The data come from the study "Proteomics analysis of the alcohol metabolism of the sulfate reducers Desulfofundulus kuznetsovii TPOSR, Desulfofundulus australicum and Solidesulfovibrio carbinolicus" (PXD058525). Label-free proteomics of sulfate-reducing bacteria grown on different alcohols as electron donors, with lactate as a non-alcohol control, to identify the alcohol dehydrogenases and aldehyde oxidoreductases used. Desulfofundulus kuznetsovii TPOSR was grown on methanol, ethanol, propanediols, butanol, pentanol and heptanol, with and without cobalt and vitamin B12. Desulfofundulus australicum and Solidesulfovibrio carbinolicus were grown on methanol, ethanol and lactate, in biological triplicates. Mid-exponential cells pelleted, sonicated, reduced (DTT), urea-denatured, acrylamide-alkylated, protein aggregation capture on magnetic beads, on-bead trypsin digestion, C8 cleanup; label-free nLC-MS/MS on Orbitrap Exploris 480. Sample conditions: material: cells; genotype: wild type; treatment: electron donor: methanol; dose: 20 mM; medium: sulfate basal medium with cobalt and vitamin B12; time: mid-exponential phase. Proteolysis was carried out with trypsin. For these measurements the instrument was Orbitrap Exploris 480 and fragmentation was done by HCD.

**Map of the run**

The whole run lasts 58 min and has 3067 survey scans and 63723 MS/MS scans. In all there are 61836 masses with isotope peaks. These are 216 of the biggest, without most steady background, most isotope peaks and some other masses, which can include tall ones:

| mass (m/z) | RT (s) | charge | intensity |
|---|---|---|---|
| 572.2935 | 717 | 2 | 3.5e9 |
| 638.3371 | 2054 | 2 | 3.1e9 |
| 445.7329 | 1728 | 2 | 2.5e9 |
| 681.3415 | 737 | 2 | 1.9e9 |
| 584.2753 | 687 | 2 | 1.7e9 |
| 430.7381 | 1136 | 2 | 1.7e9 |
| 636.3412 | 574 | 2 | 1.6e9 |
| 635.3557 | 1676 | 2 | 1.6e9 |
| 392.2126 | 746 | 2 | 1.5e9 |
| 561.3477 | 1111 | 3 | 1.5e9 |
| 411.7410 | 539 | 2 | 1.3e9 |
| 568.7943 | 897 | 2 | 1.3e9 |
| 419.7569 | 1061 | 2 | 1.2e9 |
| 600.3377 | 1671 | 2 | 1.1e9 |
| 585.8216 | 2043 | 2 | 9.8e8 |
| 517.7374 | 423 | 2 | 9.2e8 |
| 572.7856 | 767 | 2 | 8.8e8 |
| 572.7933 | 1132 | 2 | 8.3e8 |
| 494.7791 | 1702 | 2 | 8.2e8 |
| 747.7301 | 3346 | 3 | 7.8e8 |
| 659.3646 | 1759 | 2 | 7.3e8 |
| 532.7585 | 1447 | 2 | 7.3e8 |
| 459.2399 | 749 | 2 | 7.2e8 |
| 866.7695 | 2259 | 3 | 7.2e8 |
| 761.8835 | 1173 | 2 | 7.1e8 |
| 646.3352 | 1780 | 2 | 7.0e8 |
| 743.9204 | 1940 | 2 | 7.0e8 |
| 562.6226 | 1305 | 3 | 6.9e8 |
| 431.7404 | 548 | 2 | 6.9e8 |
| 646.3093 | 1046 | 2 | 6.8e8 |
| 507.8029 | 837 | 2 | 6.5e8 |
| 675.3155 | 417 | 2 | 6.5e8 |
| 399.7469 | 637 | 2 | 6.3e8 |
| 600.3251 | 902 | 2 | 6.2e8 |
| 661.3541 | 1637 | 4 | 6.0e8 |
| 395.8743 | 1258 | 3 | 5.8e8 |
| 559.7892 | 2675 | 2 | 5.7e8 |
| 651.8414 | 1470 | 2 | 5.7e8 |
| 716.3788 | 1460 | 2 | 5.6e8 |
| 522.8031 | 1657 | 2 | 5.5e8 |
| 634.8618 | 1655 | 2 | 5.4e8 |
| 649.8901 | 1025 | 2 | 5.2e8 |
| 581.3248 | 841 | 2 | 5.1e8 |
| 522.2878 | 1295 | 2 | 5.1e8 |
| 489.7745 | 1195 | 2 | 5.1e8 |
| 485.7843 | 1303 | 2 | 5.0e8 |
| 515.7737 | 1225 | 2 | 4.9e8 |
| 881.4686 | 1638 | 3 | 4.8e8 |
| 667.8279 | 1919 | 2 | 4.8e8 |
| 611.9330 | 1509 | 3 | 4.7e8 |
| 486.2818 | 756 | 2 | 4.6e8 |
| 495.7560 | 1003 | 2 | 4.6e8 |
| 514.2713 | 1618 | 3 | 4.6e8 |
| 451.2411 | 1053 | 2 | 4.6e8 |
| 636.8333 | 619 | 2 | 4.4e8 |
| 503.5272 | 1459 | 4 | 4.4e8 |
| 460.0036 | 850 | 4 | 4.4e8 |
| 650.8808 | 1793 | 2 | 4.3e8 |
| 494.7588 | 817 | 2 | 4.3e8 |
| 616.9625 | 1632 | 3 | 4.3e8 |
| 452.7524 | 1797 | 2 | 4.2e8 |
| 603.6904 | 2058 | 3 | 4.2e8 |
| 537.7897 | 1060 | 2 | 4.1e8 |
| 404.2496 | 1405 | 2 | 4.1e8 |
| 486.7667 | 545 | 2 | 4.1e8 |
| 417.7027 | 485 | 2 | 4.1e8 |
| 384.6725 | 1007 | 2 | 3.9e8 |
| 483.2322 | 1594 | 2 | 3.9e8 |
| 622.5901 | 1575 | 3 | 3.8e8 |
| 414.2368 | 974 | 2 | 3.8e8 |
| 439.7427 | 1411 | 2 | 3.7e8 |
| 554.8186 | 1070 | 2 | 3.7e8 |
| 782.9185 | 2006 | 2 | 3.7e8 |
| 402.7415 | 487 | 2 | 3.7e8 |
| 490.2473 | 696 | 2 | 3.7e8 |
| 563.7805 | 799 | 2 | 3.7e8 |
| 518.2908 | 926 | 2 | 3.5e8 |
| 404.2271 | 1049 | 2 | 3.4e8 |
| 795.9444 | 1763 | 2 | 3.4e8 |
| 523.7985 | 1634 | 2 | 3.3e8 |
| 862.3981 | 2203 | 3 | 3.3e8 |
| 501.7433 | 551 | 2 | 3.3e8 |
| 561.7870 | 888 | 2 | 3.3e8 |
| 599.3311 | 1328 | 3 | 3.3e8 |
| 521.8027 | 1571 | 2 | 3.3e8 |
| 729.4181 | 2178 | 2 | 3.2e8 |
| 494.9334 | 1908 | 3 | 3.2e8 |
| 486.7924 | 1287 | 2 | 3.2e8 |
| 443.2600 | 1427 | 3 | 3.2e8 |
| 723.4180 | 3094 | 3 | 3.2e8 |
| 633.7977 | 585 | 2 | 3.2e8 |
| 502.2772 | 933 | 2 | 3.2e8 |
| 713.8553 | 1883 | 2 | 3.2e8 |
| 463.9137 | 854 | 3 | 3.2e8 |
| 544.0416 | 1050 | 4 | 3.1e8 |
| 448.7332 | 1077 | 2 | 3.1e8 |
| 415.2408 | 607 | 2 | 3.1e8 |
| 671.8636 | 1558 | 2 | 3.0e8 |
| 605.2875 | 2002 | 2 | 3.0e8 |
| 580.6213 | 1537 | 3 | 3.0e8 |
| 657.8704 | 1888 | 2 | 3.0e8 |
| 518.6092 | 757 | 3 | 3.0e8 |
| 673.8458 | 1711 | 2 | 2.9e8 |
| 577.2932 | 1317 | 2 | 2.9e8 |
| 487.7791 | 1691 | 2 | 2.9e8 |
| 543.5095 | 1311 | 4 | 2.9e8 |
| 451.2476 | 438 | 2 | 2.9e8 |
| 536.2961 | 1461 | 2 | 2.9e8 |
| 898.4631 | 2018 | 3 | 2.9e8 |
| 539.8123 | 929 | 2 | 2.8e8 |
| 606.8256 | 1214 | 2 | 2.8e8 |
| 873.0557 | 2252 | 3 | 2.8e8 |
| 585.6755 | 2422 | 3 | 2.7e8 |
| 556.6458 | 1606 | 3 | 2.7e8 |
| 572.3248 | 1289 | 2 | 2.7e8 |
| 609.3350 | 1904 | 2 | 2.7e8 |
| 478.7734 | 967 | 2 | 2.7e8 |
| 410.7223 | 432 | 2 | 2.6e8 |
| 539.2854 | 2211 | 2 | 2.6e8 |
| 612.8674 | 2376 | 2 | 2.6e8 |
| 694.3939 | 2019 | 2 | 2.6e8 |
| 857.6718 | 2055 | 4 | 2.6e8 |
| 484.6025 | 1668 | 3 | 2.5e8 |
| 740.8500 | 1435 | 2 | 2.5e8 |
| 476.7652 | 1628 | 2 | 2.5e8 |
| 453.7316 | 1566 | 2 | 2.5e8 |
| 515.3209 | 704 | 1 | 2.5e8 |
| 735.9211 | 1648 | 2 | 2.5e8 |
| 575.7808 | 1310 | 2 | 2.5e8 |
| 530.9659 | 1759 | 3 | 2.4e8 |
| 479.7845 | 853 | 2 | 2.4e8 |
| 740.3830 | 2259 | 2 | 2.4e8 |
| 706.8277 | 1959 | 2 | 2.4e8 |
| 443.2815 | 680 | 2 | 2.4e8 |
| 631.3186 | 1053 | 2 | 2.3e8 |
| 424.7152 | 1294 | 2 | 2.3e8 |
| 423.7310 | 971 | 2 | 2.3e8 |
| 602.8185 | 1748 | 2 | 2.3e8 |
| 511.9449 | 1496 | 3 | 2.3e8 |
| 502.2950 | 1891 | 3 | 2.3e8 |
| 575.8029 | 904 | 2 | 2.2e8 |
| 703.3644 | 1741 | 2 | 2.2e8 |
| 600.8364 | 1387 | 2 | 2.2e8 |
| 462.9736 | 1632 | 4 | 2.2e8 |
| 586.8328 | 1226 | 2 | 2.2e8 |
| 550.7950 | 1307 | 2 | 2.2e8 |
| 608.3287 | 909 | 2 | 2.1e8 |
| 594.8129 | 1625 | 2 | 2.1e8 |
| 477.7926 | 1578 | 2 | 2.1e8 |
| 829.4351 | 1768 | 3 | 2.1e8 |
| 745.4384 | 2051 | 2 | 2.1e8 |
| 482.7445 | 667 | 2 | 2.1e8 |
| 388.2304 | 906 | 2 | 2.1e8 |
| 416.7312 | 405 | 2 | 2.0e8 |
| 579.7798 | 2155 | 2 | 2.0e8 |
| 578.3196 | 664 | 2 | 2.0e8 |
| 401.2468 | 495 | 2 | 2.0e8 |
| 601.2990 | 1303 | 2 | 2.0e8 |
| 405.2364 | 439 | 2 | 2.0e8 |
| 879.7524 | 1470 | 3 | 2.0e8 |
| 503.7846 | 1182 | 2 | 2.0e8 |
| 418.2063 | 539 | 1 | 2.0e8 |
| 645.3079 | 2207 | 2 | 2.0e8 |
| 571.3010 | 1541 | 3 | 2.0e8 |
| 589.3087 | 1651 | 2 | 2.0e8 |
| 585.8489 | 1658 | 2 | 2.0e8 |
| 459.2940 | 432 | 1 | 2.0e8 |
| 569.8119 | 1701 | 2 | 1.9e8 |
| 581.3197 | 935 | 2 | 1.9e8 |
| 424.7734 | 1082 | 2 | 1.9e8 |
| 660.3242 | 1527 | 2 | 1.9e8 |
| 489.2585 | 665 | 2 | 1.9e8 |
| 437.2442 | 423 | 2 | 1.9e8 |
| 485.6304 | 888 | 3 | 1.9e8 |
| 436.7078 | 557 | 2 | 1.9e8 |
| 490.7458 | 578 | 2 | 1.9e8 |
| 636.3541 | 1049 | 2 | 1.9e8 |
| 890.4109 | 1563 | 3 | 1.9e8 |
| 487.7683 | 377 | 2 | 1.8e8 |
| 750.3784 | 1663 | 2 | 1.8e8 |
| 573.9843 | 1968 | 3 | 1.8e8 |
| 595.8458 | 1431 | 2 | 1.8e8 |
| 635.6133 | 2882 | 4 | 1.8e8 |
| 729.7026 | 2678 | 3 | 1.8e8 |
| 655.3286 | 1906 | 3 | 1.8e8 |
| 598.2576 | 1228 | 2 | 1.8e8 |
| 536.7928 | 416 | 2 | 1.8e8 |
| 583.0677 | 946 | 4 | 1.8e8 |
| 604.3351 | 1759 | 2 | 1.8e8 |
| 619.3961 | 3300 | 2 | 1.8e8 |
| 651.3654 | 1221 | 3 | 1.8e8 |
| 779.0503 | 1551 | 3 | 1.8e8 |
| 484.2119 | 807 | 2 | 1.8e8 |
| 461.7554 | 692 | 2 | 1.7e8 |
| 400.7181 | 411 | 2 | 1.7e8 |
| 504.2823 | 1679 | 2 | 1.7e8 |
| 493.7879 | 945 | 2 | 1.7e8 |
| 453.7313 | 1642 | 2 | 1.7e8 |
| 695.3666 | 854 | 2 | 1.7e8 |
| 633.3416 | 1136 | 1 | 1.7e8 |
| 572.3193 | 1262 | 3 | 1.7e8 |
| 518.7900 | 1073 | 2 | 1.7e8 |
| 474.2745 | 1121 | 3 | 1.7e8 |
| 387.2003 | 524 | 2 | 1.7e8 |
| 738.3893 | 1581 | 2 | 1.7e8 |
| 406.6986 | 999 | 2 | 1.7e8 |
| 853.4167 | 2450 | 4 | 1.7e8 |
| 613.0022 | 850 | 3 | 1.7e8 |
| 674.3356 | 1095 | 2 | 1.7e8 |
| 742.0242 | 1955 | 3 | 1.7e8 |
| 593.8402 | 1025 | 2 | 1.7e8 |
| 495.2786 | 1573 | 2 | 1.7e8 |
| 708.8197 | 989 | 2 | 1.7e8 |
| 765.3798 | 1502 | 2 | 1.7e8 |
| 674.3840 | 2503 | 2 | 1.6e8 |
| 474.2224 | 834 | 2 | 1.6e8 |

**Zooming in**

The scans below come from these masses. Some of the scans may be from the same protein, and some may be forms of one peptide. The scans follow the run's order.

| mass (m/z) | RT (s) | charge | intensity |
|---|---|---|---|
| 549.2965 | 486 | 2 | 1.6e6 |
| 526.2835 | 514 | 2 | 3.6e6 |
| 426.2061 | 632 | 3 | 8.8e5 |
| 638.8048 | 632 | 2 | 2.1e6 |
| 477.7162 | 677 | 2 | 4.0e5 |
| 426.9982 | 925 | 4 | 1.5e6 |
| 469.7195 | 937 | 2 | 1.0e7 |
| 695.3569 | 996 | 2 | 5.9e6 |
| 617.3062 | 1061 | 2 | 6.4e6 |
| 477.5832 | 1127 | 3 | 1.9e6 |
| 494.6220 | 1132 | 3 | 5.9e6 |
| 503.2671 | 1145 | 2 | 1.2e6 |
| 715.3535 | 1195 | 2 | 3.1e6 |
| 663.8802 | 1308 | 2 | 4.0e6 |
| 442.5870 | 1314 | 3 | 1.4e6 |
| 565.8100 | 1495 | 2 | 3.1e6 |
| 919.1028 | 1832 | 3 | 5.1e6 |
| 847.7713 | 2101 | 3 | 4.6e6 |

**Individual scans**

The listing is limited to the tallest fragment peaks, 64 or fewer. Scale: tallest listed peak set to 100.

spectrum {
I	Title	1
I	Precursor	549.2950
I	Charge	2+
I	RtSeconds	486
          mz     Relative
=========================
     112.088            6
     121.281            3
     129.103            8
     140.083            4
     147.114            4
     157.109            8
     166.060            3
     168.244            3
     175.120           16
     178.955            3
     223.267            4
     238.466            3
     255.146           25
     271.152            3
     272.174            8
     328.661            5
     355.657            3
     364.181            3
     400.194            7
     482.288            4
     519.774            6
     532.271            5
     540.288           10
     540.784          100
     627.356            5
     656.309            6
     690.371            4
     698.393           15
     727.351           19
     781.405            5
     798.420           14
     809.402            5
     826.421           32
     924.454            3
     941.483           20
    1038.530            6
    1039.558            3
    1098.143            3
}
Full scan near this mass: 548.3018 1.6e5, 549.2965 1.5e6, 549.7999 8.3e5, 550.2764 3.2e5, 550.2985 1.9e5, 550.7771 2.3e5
ID: RNEAGQAVPR, probability 0.99
Source protein: Uncharacterized protein (C3Y92_08095, A0A4V0YQR2, Solidesulfovibrio carbinolicus)
Labelled peaks: 175.120 -> y1 +R; 272.174 -> y2 +P; 627.356 -> y6; 698.393 -> y7 +A; 941.483 -> y9 +NE; 271.152 -> b2 +RN; 400.194 -> b3 +E; 656.309 -> b6 +AGQ; 328.661 -> b6^2; 727.351 -> b7 +A; 364.181 -> b7^2; 826.421 -> b8 +V; 157.109 -> y1-H2O; 255.146 -> y2-NH3; 924.454 -> y9-NH3; 809.402 -> b8-NH3; 798.420 -> a8; 540.288 -> precursor-H2O^2; 540.784 -> precursor-NH3^2; 112.088 -> imm(R-NH3)

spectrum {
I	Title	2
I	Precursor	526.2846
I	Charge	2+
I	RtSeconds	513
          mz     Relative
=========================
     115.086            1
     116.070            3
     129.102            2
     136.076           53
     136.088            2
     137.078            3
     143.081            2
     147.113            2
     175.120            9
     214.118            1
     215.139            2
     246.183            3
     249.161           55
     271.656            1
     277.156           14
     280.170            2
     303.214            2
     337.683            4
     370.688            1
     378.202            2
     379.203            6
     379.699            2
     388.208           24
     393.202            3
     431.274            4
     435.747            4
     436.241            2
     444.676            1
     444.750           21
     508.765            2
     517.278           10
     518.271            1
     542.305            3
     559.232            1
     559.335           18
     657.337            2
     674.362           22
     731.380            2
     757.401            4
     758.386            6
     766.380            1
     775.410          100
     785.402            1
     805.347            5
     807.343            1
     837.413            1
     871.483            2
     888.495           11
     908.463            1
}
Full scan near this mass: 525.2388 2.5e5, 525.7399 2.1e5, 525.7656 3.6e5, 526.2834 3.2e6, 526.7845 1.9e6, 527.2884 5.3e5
ID: YLTDQQKR, probability 0.99
Source protein: Uncharacterized protein (C3Y92_08095, A0A4V0YQR2, Solidesulfovibrio carbinolicus)
Labelled peaks: 175.120 -> y1 +R; 303.214 -> y2 +K; 431.274 -> y3 +Q; 559.335 -> y4 +Q; 280.170 -> y4^2; 674.362 -> y5 +D; 337.683 -> y5^2; 775.410 -> y6 +T; 388.208 -> y6^2; 888.495 -> y7 +L; 444.750 -> y7^2; 277.156 -> b2 +YL; 378.202 -> b3 +T; 542.305 -> y4-NH3; 271.656 -> y4-NH3^2; 657.337 -> y5-NH3; 757.401 -> y6-H2O; 758.386 -> y6-NH3; 379.203 -> y6-H2O^2; 379.699 -> y6-NH3^2; 435.747 -> y7-H2O^2; 436.241 -> y7-NH3^2; 249.161 -> a2; 517.278 -> precursor-H2O^2; 215.139 -> internal LT; 136.076 -> imm(Y); 137.078 -> imm(Y) iso1

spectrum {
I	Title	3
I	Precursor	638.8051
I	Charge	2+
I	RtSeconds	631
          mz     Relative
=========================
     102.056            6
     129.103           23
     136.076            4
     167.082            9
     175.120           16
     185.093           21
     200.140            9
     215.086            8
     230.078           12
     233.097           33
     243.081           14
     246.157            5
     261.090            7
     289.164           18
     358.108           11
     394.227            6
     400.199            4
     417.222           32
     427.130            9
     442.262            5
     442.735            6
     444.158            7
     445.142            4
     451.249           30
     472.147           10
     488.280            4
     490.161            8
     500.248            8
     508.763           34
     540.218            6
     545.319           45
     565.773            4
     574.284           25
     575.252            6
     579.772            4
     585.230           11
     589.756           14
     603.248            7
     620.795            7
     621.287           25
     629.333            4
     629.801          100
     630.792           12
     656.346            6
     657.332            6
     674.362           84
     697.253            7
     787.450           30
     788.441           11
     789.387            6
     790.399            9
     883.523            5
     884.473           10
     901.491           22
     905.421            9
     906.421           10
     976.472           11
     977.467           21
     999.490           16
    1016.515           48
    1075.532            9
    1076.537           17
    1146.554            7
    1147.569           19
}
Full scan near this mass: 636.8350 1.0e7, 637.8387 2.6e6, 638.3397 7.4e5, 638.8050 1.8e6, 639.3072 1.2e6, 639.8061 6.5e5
ID: EMDNLEKQNR, probability 0.99
Source protein: Uncharacterized protein (C3Y92_08095, A0A4V0YQR2, Solidesulfovibrio carbinolicus)
Labelled peaks: 175.120 -> y1 +R; 289.164 -> y2 +N; 417.222 -> y3 +Q; 545.319 -> y4 +K; 674.362 -> y5 +E; 787.450 -> y6 +L; 394.227 -> y6^2; 901.491 -> y7 +N; 451.249 -> y7^2; 1016.515 -> y8 +D; 508.763 -> y8^2; 1147.569 -> y9 +M; 574.284 -> y9^2; 261.090 -> b2 +EM; 490.161 -> b4 +DN; 603.248 -> b5 +L; 400.199 -> y3-NH3; 656.346 -> y5-H2O; 657.332 -> y5-NH3; 442.735 -> y7-NH3^2; 999.490 -> y8-NH3; 500.248 -> y8-NH3^2; 565.773 -> y9-NH3^2; 243.081 -> b2-H2O; 358.108 -> b3-H2O; 102.056 -> a1; 233.097 -> a2; 575.252 -> a5; 629.801 -> precursor-H2O^2; 230.078 -> internal DN

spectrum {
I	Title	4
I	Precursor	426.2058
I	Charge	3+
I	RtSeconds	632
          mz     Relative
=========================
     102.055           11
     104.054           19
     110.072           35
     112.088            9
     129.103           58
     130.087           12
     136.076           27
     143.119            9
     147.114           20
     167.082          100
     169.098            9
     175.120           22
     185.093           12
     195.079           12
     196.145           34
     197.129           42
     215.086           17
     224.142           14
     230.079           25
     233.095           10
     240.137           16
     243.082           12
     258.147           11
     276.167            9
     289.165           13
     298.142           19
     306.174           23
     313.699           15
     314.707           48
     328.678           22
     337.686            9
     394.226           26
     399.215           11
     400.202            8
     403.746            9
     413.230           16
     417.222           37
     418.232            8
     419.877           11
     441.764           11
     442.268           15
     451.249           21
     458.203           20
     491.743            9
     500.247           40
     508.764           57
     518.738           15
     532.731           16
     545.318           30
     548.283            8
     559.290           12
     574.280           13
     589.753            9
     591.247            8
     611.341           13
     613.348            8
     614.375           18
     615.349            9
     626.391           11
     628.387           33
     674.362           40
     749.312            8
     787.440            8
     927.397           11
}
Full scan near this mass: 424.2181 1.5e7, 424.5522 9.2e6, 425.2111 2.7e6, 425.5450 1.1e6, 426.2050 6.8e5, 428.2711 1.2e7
Same neutral mass as scan 3, in a different charge state and at about the same time. Shared peaks include scan 3's y3, y4, y5, y6, y6^2, y7^2, y8^2 and y9^2.
ID: EMDNLEKQNR, probability 0.99
Source protein: Uncharacterized protein (C3Y92_08095, A0A4V0YQR2, Solidesulfovibrio carbinolicus)
Labelled peaks: 175.120 -> y1 +R; 289.165 -> y2 +N; 417.222 -> y3 +Q; 545.318 -> y4 +K; 674.362 -> y5 +E; 337.686 -> y5^2; 787.440 -> y6 +L; 394.226 -> y6^2; 451.249 -> y7^2 +N; 508.764 -> y8^2 +D; 574.280 -> y9^2 +M; 399.215 -> y3-H2O; 400.202 -> y3-NH3; 328.678 -> y5-H2O^2; 500.247 -> y8-NH3^2; 243.082 -> b2-H2O; 102.055 -> a1; 233.095 -> a2; 104.054 -> imm(M); 112.088 -> imm(R-NH3)

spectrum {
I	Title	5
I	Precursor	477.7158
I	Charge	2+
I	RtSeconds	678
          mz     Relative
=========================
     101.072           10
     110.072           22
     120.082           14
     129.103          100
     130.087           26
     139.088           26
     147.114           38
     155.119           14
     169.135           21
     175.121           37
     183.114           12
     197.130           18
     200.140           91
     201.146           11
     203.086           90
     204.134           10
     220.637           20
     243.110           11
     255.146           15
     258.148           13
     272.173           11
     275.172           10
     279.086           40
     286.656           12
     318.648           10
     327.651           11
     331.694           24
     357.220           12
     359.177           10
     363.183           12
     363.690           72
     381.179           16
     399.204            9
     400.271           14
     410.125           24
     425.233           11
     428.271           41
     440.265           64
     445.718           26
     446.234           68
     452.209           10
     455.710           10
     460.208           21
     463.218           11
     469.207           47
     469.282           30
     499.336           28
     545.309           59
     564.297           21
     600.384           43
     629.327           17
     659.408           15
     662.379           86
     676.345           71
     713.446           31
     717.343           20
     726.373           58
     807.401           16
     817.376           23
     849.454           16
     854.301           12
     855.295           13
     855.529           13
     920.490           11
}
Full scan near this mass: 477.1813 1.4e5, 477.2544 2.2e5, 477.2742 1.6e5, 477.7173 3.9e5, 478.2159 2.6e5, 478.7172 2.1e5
ID: M(+15.99)MMVGNQK, probability 0.85; MM(+15.99)MVGNQK, probability 0.10
The doubt is over which residue is modified.
Source protein: Uncharacterized protein (C3Y92_08095, A0A4V0YQR2, Solidesulfovibrio carbinolicus)
Labelled peaks under the best match: 147.114 -> y1 +K; 275.172 -> y2 +Q; 446.234 -> y4 +GN; 545.309 -> y5 +V; 676.345 -> y6 +M; 807.401 -> y7 +M; 279.086 -> b2 +M(+15.99)M; 410.125 -> b3 +M; 129.103 -> y1-H2O; 130.087 -> y1-NH3; 258.148 -> y2-NH3; 445.718 -> precursor-CH4SO^2; 469.207 -> precursor-NH3^2; 399.204 -> internal VGNQ; 101.072 -> imm(Q)
Probable second peptide in the scan: KAAPTPPADAAPAPR (3+), giving 175.121 -> y1; 200.140 -> b2; 272.173 -> y2; 440.265 -> y4; 469.282 -> b5; 849.454 -> b9; 920.490 -> b10

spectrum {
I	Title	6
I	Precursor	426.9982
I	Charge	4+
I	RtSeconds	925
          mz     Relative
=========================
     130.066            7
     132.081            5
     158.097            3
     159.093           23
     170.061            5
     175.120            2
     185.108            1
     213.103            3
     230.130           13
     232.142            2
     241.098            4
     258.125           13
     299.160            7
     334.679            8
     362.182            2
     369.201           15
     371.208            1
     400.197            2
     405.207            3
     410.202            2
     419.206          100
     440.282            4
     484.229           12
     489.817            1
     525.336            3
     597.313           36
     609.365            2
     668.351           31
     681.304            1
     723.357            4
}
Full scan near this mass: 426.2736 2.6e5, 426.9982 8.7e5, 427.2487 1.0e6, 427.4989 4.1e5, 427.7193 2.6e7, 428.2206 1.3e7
ID: RNEAGQAVPRPILQR, probability 0.90
Source protein: Uncharacterized protein (C3Y92_08095, A0A4V0YQR2, Solidesulfovibrio carbinolicus)
Labelled peaks: 175.120 -> y1 +R; 440.282 -> y7^2; 489.817 -> y8^2 +V; 525.336 -> y9^2 +A; 400.197 -> b3 +RNE
Probable second peptide in the scan: WALDHGR (2+), giving 232.142 -> y2; 258.125 -> b2; 369.201 -> y3; 371.208 -> b3; 484.229 -> y4; 597.313 -> y5; 668.351 -> y6

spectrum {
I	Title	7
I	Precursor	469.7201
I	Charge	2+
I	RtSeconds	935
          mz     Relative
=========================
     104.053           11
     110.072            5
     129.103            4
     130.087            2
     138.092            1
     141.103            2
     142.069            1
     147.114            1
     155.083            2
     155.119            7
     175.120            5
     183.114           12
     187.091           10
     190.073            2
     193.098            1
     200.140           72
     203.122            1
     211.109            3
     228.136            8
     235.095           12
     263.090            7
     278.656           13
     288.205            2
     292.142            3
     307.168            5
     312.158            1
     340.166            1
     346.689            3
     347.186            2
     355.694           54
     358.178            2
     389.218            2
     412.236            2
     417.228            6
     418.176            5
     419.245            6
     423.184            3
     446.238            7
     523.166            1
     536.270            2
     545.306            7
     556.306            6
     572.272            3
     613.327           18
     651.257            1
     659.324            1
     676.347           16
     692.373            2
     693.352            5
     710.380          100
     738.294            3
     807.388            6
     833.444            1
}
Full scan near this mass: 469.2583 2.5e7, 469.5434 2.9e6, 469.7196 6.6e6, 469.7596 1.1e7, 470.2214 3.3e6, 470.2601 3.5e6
Against scan 5, the neutral mass is about 15.99 Da lighter. The peaks in common include that scan's y1, y4, y5, y6 and y7. Shifted by that mass: that scan's b2 to 263.090.
ID: MMMVGNQK, probability 0.99
Source protein: Uncharacterized protein (C3Y92_08095, A0A4V0YQR2, Solidesulfovibrio carbinolicus)
Labelled peaks: 147.114 -> y1 +K; 389.218 -> y3 +NQ; 446.238 -> y4 +G; 545.306 -> y5 +V; 676.347 -> y6 +M; 807.388 -> y7 +M; 263.090 -> b2 +MM; 129.103 -> y1-H2O; 130.087 -> y1-NH3; 659.324 -> y6-NH3; 235.095 -> a2; 104.053 -> imm(M)
Probable second peptide in the scan: NLPGHMLR (2+), giving 175.120 -> y1; 228.136 -> b2; 288.205 -> y2; 419.245 -> y3; 556.306 -> y4; 613.327 -> y5; 710.380 -> y6

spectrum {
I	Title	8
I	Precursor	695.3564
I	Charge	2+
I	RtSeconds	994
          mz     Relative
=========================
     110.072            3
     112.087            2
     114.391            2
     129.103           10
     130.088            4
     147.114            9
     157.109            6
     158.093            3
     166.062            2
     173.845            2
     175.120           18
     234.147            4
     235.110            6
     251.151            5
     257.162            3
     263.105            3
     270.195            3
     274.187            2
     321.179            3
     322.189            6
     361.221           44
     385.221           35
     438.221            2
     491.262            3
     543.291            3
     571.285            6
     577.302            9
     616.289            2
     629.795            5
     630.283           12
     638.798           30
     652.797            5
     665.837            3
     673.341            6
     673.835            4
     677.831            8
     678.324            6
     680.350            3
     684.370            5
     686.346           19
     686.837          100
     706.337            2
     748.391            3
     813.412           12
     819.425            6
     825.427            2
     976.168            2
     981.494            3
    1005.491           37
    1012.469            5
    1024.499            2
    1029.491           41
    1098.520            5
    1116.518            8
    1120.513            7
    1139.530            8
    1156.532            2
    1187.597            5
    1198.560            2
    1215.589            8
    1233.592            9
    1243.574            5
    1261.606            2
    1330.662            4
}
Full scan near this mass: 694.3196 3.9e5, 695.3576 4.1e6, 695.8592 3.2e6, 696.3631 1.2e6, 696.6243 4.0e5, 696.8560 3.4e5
ID: RLDGEIETDSVR, probability 0.99
Source protein: Uncharacterized protein (C3Y92_08095, A0A4V0YQR2, Solidesulfovibrio carbinolicus)
Labelled peaks: 175.120 -> y1 +R; 274.187 -> y2 +V; 361.221 -> y3 +S; 577.302 -> y5 +TD; 706.337 -> y6 +E; 819.425 -> y7 +I; 1005.491 -> y9 +GE; 1120.513 -> y10 +D; 1233.592 -> y11 +L; 270.195 -> b2 +RL; 385.221 -> b3 +D; 571.285 -> b5 +GE; 684.370 -> b6 +I; 813.412 -> b7 +E; 1029.491 -> b9 +TD; 1116.518 -> b10 +S; 1215.589 -> b11 +V; 157.109 -> y1-H2O; 158.093 -> y1-NH3; 257.162 -> y2-NH3; 1012.469 -> b9-NH3; 1098.520 -> b10-H2O; 1198.560 -> b11-NH3; 543.291 -> a5; 1187.597 -> a11; 686.346 -> precursor-H2O^2; 686.837 -> precursor-NH3^2; 112.087 -> imm(R-NH3)

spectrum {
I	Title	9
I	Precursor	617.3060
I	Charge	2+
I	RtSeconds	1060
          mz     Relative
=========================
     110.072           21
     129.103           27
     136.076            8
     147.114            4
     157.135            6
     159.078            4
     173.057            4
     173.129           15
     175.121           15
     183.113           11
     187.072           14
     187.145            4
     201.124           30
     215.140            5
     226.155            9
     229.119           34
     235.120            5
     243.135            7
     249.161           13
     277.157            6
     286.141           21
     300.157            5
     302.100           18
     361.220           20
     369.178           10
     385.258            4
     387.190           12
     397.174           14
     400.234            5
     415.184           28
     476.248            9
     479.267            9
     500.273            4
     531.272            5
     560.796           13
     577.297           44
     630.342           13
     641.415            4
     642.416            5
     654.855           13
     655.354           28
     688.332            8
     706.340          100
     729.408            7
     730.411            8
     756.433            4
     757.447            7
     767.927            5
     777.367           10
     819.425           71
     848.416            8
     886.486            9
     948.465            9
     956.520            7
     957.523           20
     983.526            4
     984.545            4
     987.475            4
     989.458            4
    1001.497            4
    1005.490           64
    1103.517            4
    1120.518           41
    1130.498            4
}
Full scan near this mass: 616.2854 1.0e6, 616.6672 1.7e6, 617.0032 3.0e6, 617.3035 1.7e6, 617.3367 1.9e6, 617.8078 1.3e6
Relative to scan 8, this peptide measures about 156.10 Da lighter. Recurring here: that scan's y1, y3, y5, y6, y7, y9 and y10. Shifted by that mass: that scan's b3 to 229.119 (b2 here), b5 to 415.184 (b4 here).
ID: LDGEIETDSVR, probability 0.99
Source protein: Uncharacterized protein (C3Y92_08095, A0A4V0YQR2, Solidesulfovibrio carbinolicus)
Labelled peaks: 175.121 -> y1 +R; 361.220 -> y3 +SV; 476.248 -> y4 +D; 577.297 -> y5 +T; 706.340 -> y6 +E; 819.425 -> y7 +I; 948.465 -> y8 +E; 1005.490 -> y9 +G; 1120.518 -> y10 +D; 229.119 -> b2 +LD; 286.141 -> b3 +G; 415.184 -> b4 +E; 688.332 -> y6-H2O; 987.475 -> y9-H2O; 397.174 -> b4-H2O; 201.124 -> a2; 387.190 -> a4; 159.078 -> internal GE-CO; 173.057 -> internal DG; 187.072 -> internal GE; 215.140 -> internal EI-CO; 243.135 -> internal EI; 300.157 -> internal GEI; 302.100 -> internal DGE
Probable second peptide in the scan: SLDPKPVSASHVVMPQR (3+), giving 400.234 -> y3; 531.272 -> y4; 630.342 -> y5; 729.408 -> y6

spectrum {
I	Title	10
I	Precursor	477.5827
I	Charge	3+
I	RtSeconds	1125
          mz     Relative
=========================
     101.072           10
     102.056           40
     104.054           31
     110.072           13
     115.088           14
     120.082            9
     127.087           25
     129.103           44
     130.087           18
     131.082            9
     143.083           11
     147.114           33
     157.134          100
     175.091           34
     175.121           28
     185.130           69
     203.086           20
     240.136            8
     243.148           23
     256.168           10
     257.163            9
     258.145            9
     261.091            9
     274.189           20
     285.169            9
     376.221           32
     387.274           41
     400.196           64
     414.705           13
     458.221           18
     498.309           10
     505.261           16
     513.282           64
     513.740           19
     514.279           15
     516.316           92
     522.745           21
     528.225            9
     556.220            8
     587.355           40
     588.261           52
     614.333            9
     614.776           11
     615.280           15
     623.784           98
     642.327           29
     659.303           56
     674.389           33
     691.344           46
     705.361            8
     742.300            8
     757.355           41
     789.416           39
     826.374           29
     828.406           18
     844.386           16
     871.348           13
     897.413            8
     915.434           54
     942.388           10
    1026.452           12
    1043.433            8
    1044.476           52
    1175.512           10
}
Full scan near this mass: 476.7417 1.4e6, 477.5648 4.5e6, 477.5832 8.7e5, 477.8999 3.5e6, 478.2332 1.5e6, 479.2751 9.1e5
ID: RQDIEDSAELVR, probability 0.99
Source protein: Uncharacterized protein (C3Y92_08095, A0A4V0YQR2, Solidesulfovibrio carbinolicus)
Labelled peaks: 175.121 -> y1 +R; 274.189 -> y2 +V; 387.274 -> y3 +L; 516.316 -> y4 +E; 587.355 -> y5 +A; 674.389 -> y6 +S; 789.416 -> y7 +D; 285.169 -> b2 +RQ; 400.196 -> b3 +D; 513.282 -> b4 +I; 642.327 -> b5 +E; 757.355 -> b6 +D; 844.386 -> b7 +S; 915.434 -> b8 +A; 458.221 -> b8^2; 1044.476 -> b9 +E; 257.163 -> y2-NH3; 498.309 -> y4-H2O; 826.374 -> b7-H2O; 897.413 -> b8-H2O; 1026.452 -> b9-H2O; 614.333 -> a5; 101.072 -> imm(Q); 102.056 -> imm(E)
Probable second peptide in the scan: LAAMESHWETQK (3+), giving 147.114 -> y1; 185.130 -> b2; 256.168 -> b3; 376.221 -> y3; 691.344 -> y5; 828.406 -> y6

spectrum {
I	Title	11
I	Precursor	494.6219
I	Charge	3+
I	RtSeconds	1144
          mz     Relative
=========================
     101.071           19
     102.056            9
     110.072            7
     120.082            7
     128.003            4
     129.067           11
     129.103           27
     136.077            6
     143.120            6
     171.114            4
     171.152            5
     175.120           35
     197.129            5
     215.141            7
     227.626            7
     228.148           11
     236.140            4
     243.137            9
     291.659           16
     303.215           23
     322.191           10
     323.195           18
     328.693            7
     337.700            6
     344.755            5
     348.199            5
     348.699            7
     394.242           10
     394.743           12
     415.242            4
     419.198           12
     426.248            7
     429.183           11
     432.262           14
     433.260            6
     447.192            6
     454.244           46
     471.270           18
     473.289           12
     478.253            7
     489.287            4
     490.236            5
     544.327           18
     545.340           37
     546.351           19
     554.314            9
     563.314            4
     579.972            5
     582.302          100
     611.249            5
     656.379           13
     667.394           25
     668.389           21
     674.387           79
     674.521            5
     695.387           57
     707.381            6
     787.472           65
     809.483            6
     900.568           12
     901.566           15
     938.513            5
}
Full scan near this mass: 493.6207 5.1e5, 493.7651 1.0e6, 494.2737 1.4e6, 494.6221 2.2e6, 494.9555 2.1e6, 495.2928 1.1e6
ID: RAPEQIIELEKR, probability 0.99
Source protein: Uncharacterized protein (C3Y92_08095, A0A4V0YQR2, Solidesulfovibrio carbinolicus)
Labelled peaks: 175.120 -> y1 +R; 303.215 -> y2 +K; 432.262 -> y3 +E; 545.340 -> y4 +L; 674.387 -> y5 +E; 337.700 -> y5^2; 787.472 -> y6 +I; 394.242 -> y6^2; 900.568 -> y7 +I; 228.148 -> b2 +RA; 454.244 -> b4 +PE; 227.626 -> b4^2; 582.302 -> b5 +Q; 291.659 -> b5^2; 695.387 -> b6 +I; 348.199 -> b6^2; 656.379 -> y5-H2O; 328.693 -> y5-H2O^2; 426.248 -> a4; 667.394 -> a6; 215.141 -> internal IE-CO; 243.137 -> internal IE; 101.071 -> imm(Q); 102.056 -> imm(E)

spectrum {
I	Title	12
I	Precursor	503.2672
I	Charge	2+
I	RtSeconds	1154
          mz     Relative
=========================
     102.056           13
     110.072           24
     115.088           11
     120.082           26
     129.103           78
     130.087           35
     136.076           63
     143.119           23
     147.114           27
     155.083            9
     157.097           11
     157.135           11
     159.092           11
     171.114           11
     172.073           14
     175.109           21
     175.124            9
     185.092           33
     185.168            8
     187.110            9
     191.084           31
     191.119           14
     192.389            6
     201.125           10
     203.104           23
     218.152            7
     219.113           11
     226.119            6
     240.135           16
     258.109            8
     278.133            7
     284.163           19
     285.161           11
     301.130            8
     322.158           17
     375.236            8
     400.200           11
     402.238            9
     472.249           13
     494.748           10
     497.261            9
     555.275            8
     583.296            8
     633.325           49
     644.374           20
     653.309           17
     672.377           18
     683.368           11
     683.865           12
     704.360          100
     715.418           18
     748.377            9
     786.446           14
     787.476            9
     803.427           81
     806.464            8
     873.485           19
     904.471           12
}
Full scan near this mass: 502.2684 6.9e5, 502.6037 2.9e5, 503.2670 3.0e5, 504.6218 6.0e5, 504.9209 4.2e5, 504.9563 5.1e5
ID: TTVAEELSR, probability 0.99
Source protein: Uncharacterized protein (C3Y92_08095, A0A4V0YQR2, Solidesulfovibrio carbinolicus)
Labelled peaks: 375.236 -> y3 +LSR; 633.325 -> y5 +EE; 704.360 -> y6 +A; 803.427 -> y7 +V; 904.471 -> y8 +T; 203.104 -> b2 +TT; 185.092 -> b2-H2O; 284.163 -> b3-H2O; 175.109 -> a2; 494.748 -> precursor-NH3^2; 102.056 -> imm(E)

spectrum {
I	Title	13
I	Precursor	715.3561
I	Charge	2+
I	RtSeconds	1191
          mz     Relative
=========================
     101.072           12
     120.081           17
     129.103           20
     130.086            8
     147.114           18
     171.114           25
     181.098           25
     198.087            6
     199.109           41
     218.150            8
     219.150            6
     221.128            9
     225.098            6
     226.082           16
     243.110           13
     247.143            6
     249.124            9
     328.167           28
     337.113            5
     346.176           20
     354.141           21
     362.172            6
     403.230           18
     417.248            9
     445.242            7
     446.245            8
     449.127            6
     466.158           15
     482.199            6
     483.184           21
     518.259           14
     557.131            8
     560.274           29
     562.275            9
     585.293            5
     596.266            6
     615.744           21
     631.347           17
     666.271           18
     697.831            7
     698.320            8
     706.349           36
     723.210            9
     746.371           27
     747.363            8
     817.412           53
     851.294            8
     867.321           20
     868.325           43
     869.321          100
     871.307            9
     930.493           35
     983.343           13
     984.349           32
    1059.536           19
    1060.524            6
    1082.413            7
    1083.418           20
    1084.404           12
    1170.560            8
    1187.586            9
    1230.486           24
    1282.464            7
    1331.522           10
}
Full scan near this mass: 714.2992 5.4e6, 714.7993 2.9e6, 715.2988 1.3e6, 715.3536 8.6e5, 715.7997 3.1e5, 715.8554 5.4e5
ID: QNQELADIDGQAK, probability 0.99
Source protein: Uncharacterized protein (C3Y92_08095, A0A4V0YQR2, Solidesulfovibrio carbinolicus)
Labelled peaks: 147.114 -> y1 +K; 218.150 -> y2 +A; 403.230 -> y4 +GQ; 518.259 -> y5 +D; 631.347 -> y6 +I; 746.371 -> y7 +D; 817.412 -> y8 +A; 930.493 -> y9 +L; 1059.536 -> y10 +E; 1187.586 -> y11 +Q; 243.110 -> b2 +QN; 129.103 -> y1-H2O; 130.086 -> y1-NH3; 1170.560 -> y11-NH3; 585.293 -> y11-H2O^2; 225.098 -> b2-H2O; 226.082 -> b2-NH3; 354.141 -> b3-NH3; 482.199 -> b4-H2O; 483.184 -> b4-NH3; 596.266 -> b5-NH3; 101.072 -> a1; 706.349 -> precursor-H2O^2

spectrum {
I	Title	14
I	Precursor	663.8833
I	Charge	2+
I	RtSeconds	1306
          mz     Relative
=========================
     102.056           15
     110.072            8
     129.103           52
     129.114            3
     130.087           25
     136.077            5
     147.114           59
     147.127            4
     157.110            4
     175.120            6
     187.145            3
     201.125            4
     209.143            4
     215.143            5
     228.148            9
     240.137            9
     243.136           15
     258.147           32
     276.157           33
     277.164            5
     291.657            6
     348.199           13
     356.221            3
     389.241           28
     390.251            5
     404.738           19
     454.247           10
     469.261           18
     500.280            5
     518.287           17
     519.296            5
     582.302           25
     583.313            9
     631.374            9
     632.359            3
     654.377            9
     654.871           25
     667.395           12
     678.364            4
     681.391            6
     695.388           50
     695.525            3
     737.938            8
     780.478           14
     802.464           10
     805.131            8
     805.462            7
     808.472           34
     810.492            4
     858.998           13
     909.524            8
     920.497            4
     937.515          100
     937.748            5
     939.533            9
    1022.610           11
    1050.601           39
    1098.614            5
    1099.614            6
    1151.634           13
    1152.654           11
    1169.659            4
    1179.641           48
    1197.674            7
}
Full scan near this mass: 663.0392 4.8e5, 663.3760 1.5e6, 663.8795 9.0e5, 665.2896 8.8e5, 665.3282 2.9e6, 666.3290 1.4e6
ID: RAPEQIIELEK at M+1, probability 0.99
Source protein: Uncharacterized protein (C3Y92_08095, A0A4V0YQR2, Solidesulfovibrio carbinolicus)
Labelled peaks: 147.114 -> y1 +K; 276.157 -> y2 +E; 389.241 -> y3 +L; 518.287 -> y4 +E; 631.374 -> y5 +I; 1098.614 -> y9; 1169.659 -> y10 +A; 228.148 -> b2 +RA; 454.247 -> b4 +PE; 582.302 -> b5 +Q; 291.657 -> b5^2; 695.388 -> b6 +I; 348.199 -> b6^2; 808.472 -> b7 +I; 404.738 -> b7^2; 937.515 -> b8 +E; 469.261 -> b8^2; 1050.601 -> b9 +L; 1179.641 -> b10 +E; 129.103 -> y1-H2O; 130.087 -> y1-NH3; 258.147 -> y2-H2O; 500.280 -> y4-H2O; 1151.634 -> y10-H2O; 678.364 -> b6-NH3; 920.497 -> b8-NH3; 129.114 -> a1; 667.395 -> a6; 780.478 -> a7; 909.524 -> a8; 1022.610 -> a9; 654.377 -> precursor-H2O^2; 654.871 -> precursor-NH3^2; 215.143 -> internal IE-CO; 243.136 -> internal IE; 356.221 -> internal IIE; 102.056 -> imm(E); 1099.614 -> y9 iso1

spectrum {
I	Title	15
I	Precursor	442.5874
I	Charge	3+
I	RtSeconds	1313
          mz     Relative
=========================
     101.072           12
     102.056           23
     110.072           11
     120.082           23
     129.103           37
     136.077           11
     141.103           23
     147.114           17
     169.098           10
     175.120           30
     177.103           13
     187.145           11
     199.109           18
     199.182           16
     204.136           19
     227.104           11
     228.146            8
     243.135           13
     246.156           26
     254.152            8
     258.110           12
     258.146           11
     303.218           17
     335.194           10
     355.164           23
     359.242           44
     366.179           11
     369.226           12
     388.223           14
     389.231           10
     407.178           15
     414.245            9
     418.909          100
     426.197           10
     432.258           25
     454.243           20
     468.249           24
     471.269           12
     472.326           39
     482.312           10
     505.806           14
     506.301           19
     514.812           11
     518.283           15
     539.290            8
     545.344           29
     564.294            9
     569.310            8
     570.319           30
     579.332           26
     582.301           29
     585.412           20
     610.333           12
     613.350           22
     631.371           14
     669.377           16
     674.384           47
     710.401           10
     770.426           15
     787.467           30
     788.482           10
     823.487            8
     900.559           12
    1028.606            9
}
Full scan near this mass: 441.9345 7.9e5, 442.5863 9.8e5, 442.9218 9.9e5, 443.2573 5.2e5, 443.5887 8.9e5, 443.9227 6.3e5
Against scan 11, this peptide measures about 156.10 Da lighter. Recurring here: that scan's y1, y2, y3, y4, y5, y6 and y7. Shifted by that mass: that scan's b5 to 426.197 (b4 here), b6 to 539.290 (b5 here).
ID: APEQIIELEKR, probability 0.99
Source protein: Uncharacterized protein (C3Y92_08095, A0A4V0YQR2, Solidesulfovibrio carbinolicus)
Labelled peaks: 175.120 -> y1 +R; 303.218 -> y2 +K; 432.258 -> y3 +E; 545.344 -> y4 +L; 674.384 -> y5 +E; 787.467 -> y6 +I; 900.559 -> y7 +I; 1028.606 -> y8 +Q; 514.812 -> y8^2; 579.332 -> y9^2 +E; 418.909 -> y10^3 +P; 169.098 -> b2 +AP; 426.197 -> b4 +EQ; 539.290 -> b5 +I; 414.245 -> y3-H2O; 505.806 -> y8-H2O^2; 506.301 -> y8-NH3^2; 570.319 -> y9-H2O^2; 141.103 -> a2; 355.164 -> internal PEQ; 468.249 -> internal PEQI; 101.072 -> imm(Q); 102.056 -> imm(E)

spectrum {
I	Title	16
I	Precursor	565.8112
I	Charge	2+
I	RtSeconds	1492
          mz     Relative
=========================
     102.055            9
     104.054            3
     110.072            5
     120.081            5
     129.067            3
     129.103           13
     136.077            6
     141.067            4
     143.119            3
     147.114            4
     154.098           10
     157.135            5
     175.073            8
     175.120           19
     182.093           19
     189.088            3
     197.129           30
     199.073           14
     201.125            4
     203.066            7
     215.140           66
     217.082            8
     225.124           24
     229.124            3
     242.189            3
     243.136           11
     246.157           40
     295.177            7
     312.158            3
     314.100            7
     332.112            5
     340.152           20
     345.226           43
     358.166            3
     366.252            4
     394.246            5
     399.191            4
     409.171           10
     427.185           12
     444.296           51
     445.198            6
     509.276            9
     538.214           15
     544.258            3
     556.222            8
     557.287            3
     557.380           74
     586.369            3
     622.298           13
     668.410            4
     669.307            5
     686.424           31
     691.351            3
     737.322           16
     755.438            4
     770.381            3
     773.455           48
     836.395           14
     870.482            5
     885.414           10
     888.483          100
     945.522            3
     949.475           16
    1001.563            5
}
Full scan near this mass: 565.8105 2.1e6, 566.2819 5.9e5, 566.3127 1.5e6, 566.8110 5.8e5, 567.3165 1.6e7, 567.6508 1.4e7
ID: ELDSELVVAR, probability 0.99
Source protein: Uncharacterized protein (C3Y92_08095, A0A4V0YQR2, Solidesulfovibrio carbinolicus)
Labelled peaks: 175.120 -> y1 +R; 246.157 -> y2 +A; 345.226 -> y3 +V; 444.296 -> y4 +V; 557.380 -> y5 +L; 686.424 -> y6 +E; 773.455 -> y7 +S; 888.483 -> y8 +D; 1001.563 -> y9 +L; 243.136 -> b2 +EL; 358.166 -> b3 +D; 445.198 -> b4 +S; 668.410 -> y6-H2O; 755.438 -> y7-H2O; 225.124 -> b2-H2O; 340.152 -> b3-H2O; 427.185 -> b4-H2O; 556.222 -> b5-H2O; 669.307 -> b6-H2O; 102.055 -> a1; 215.140 -> a2; 175.073 -> internal DS-CO; 189.088 -> internal SE-CO; 199.073 -> internal SE-H2O; 203.066 -> internal DS; 217.082 -> internal SE; 314.100 -> internal DSE-H2O; 332.112 -> internal DSE

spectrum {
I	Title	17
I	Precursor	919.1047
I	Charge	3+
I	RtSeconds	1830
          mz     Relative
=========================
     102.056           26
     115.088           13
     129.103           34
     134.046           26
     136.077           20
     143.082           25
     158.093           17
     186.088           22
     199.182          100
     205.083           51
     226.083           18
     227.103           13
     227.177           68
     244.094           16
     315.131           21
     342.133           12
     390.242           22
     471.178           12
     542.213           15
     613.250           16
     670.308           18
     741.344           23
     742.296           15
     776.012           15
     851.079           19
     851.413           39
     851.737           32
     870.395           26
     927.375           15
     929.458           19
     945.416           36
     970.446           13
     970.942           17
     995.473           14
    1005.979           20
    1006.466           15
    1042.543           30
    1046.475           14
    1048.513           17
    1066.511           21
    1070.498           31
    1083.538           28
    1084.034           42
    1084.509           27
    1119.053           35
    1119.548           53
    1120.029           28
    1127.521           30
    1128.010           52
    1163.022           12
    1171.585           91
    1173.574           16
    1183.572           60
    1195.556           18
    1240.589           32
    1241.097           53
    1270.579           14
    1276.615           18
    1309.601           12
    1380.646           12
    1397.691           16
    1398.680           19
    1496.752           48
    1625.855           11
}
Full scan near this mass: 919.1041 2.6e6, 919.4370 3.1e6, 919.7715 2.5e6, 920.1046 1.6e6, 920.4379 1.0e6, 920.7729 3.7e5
ID: LIYWSEHIEPEVKPEDEAAENAAD, probability 0.99
Source protein: Uncharacterized protein (C3Y92_08095, A0A4V0YQR2, Solidesulfovibrio carbinolicus)
Labelled peaks: 134.046 -> y1 +D; 205.083 -> y2 +A; 227.177 -> b2 +LI; 390.242 -> b3 +Y; 929.458 -> b7; 1042.543 -> b8 +I; 1171.585 -> b9 +E; 1397.691 -> b11 +PE; 1496.752 -> b12 +V; 1083.538 -> b18^2; 1119.053 -> b19^2 +A; 1183.572 -> b20^2 +E; 1240.589 -> b21^2 +N; 199.182 -> a2; 315.131 -> internal AEN; 342.133 -> internal PED; 471.178 -> internal PEDE; 542.213 -> internal PEDEA; 613.250 -> internal PEDEAA; 102.056 -> imm(E); 136.077 -> imm(Y); 1084.034 -> b18^2 iso1; 1119.548 -> b19^2 iso1; 1241.097 -> b21^2 iso1

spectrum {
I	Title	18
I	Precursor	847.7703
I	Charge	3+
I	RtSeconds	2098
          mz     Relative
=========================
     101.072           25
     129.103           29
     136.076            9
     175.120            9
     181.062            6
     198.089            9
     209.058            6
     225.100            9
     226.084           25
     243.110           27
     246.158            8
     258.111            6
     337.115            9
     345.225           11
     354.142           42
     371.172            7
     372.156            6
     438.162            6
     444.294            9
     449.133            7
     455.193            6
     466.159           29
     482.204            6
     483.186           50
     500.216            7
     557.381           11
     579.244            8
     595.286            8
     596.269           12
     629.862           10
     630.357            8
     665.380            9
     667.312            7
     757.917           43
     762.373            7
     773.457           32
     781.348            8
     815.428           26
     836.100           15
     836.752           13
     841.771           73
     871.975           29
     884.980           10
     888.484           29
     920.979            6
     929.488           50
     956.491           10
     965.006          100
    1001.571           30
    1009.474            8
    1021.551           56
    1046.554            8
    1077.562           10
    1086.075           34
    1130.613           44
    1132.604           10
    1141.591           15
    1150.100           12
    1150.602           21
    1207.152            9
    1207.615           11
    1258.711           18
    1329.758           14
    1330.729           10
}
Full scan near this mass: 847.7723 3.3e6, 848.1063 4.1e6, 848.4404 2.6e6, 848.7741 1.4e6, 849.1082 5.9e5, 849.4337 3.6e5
Against scan 13, this peptide measures about 1111.59 Da heavier. Recurring here: that scan's b2. Shifted by that mass: that scan's y1 to 1258.711 (y11 here), y2 to 1329.758 (y12 here).
ID: QNQELADIDGQAKELDSELVVAR, probability 0.99
Source protein: Uncharacterized protein (C3Y92_08095, A0A4V0YQR2, Solidesulfovibrio carbinolicus)
Labelled peaks: 175.120 -> y1 +R; 246.158 -> y2 +A; 345.225 -> y3 +V; 444.294 -> y4 +V; 557.381 -> y5 +L; 773.457 -> y7 +SE; 888.484 -> y8 +D; 1001.571 -> y9 +L; 1130.613 -> y10 +E; 1258.711 -> y11 +K; 629.862 -> y11^2; 1329.758 -> y12 +A; 665.380 -> y12^2; 757.917 -> y14^2 +GQ; 815.428 -> y15^2 +D; 871.975 -> y16^2 +I; 929.488 -> y17^2 +D; 965.006 -> y18^2 +A; 1021.551 -> y19^2 +L; 1086.075 -> y20^2 +E; 1150.100 -> y21^2 +Q; 243.110 -> b2 +QN; 371.172 -> b3 +Q; 500.216 -> b4 +E; 920.979 -> y17-NH3^2; 956.491 -> y18-NH3^2; 1077.562 -> y20-NH3^2; 1141.591 -> y21-NH3^2; 225.100 -> b2-H2O; 226.084 -> b2-NH3; 354.142 -> b3-NH3; 482.204 -> b4-H2O; 483.186 -> b4-NH3; 595.286 -> b5-H2O; 596.269 -> b5-NH3; 667.312 -> b6-NH3; 781.348 -> b7-H2O; 1009.474 -> b9-H2O; 101.072 -> a1; 841.771 -> precursor-H2O^3; 258.111 -> internal QE; 372.156 -> internal NQE; 1150.602 -> y21^2 iso1

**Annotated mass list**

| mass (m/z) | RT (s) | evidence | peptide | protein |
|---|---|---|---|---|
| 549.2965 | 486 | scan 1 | RNEAGQAVPR | Uncharacterized protein (A0A4V0YQR2) |
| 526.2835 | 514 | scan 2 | YLTDQQKR | Uncharacterized protein (A0A4V0YQR2) |
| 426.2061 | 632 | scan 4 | EMDNLEKQNR | Uncharacterized protein (A0A4V0YQR2) |
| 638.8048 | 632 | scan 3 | EMDNLEKQNR | Uncharacterized protein (A0A4V0YQR2) |
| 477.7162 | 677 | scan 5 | M(+15.99)MMVGNQK (site uncertain) | Uncharacterized protein (A0A4V0YQR2) |
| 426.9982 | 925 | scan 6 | RNEAGQAVPRPILQR | Uncharacterized protein (A0A4V0YQR2) |
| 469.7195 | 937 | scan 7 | MMMVGNQK | Uncharacterized protein (A0A4V0YQR2) |
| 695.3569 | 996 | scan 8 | RLDGEIETDSVR | Uncharacterized protein (A0A4V0YQR2) |
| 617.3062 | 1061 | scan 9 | LDGEIETDSVR | Uncharacterized protein (A0A4V0YQR2) |
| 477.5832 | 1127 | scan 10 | RQDIEDSAELVR | Uncharacterized protein (A0A4V0YQR2) |
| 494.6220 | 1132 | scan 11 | RAPEQIIELEKR | Uncharacterized protein (A0A4V0YQR2) |
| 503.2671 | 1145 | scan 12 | TTVAEELSR | Uncharacterized protein (A0A4V0YQR2) |
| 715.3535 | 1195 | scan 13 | QNQELADIDGQAK | Uncharacterized protein (A0A4V0YQR2) |
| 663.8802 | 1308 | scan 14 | RAPEQIIELEK at M+1 | Uncharacterized protein (A0A4V0YQR2) |
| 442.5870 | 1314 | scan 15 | APEQIIELEKR | Uncharacterized protein (A0A4V0YQR2) |
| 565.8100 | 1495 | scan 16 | ELDSELVVAR | Uncharacterized protein (A0A4V0YQR2) |
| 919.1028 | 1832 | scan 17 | LIYWSEHIEPEVKPEDEAAENAAD | Uncharacterized protein (A0A4V0YQR2) |
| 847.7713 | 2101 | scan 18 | QNQELADIDGQAKELDSELVVAR | Uncharacterized protein (A0A4V0YQR2) |

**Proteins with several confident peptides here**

- Scans 1, 2, 3, 4, 5, 6, 7, 8, 9, 10, 11, 12, 13, 14, 15, 16, 17 and 18: 16 peptides of Uncharacterized protein (C3Y92_08095, A0A4V0YQR2, Solidesulfovibrio carbinolicus). These scans cover residues 28-51, 56-74, 82-89, 97-106, 113-144, 165-179 and 230-253 of its 253 residues.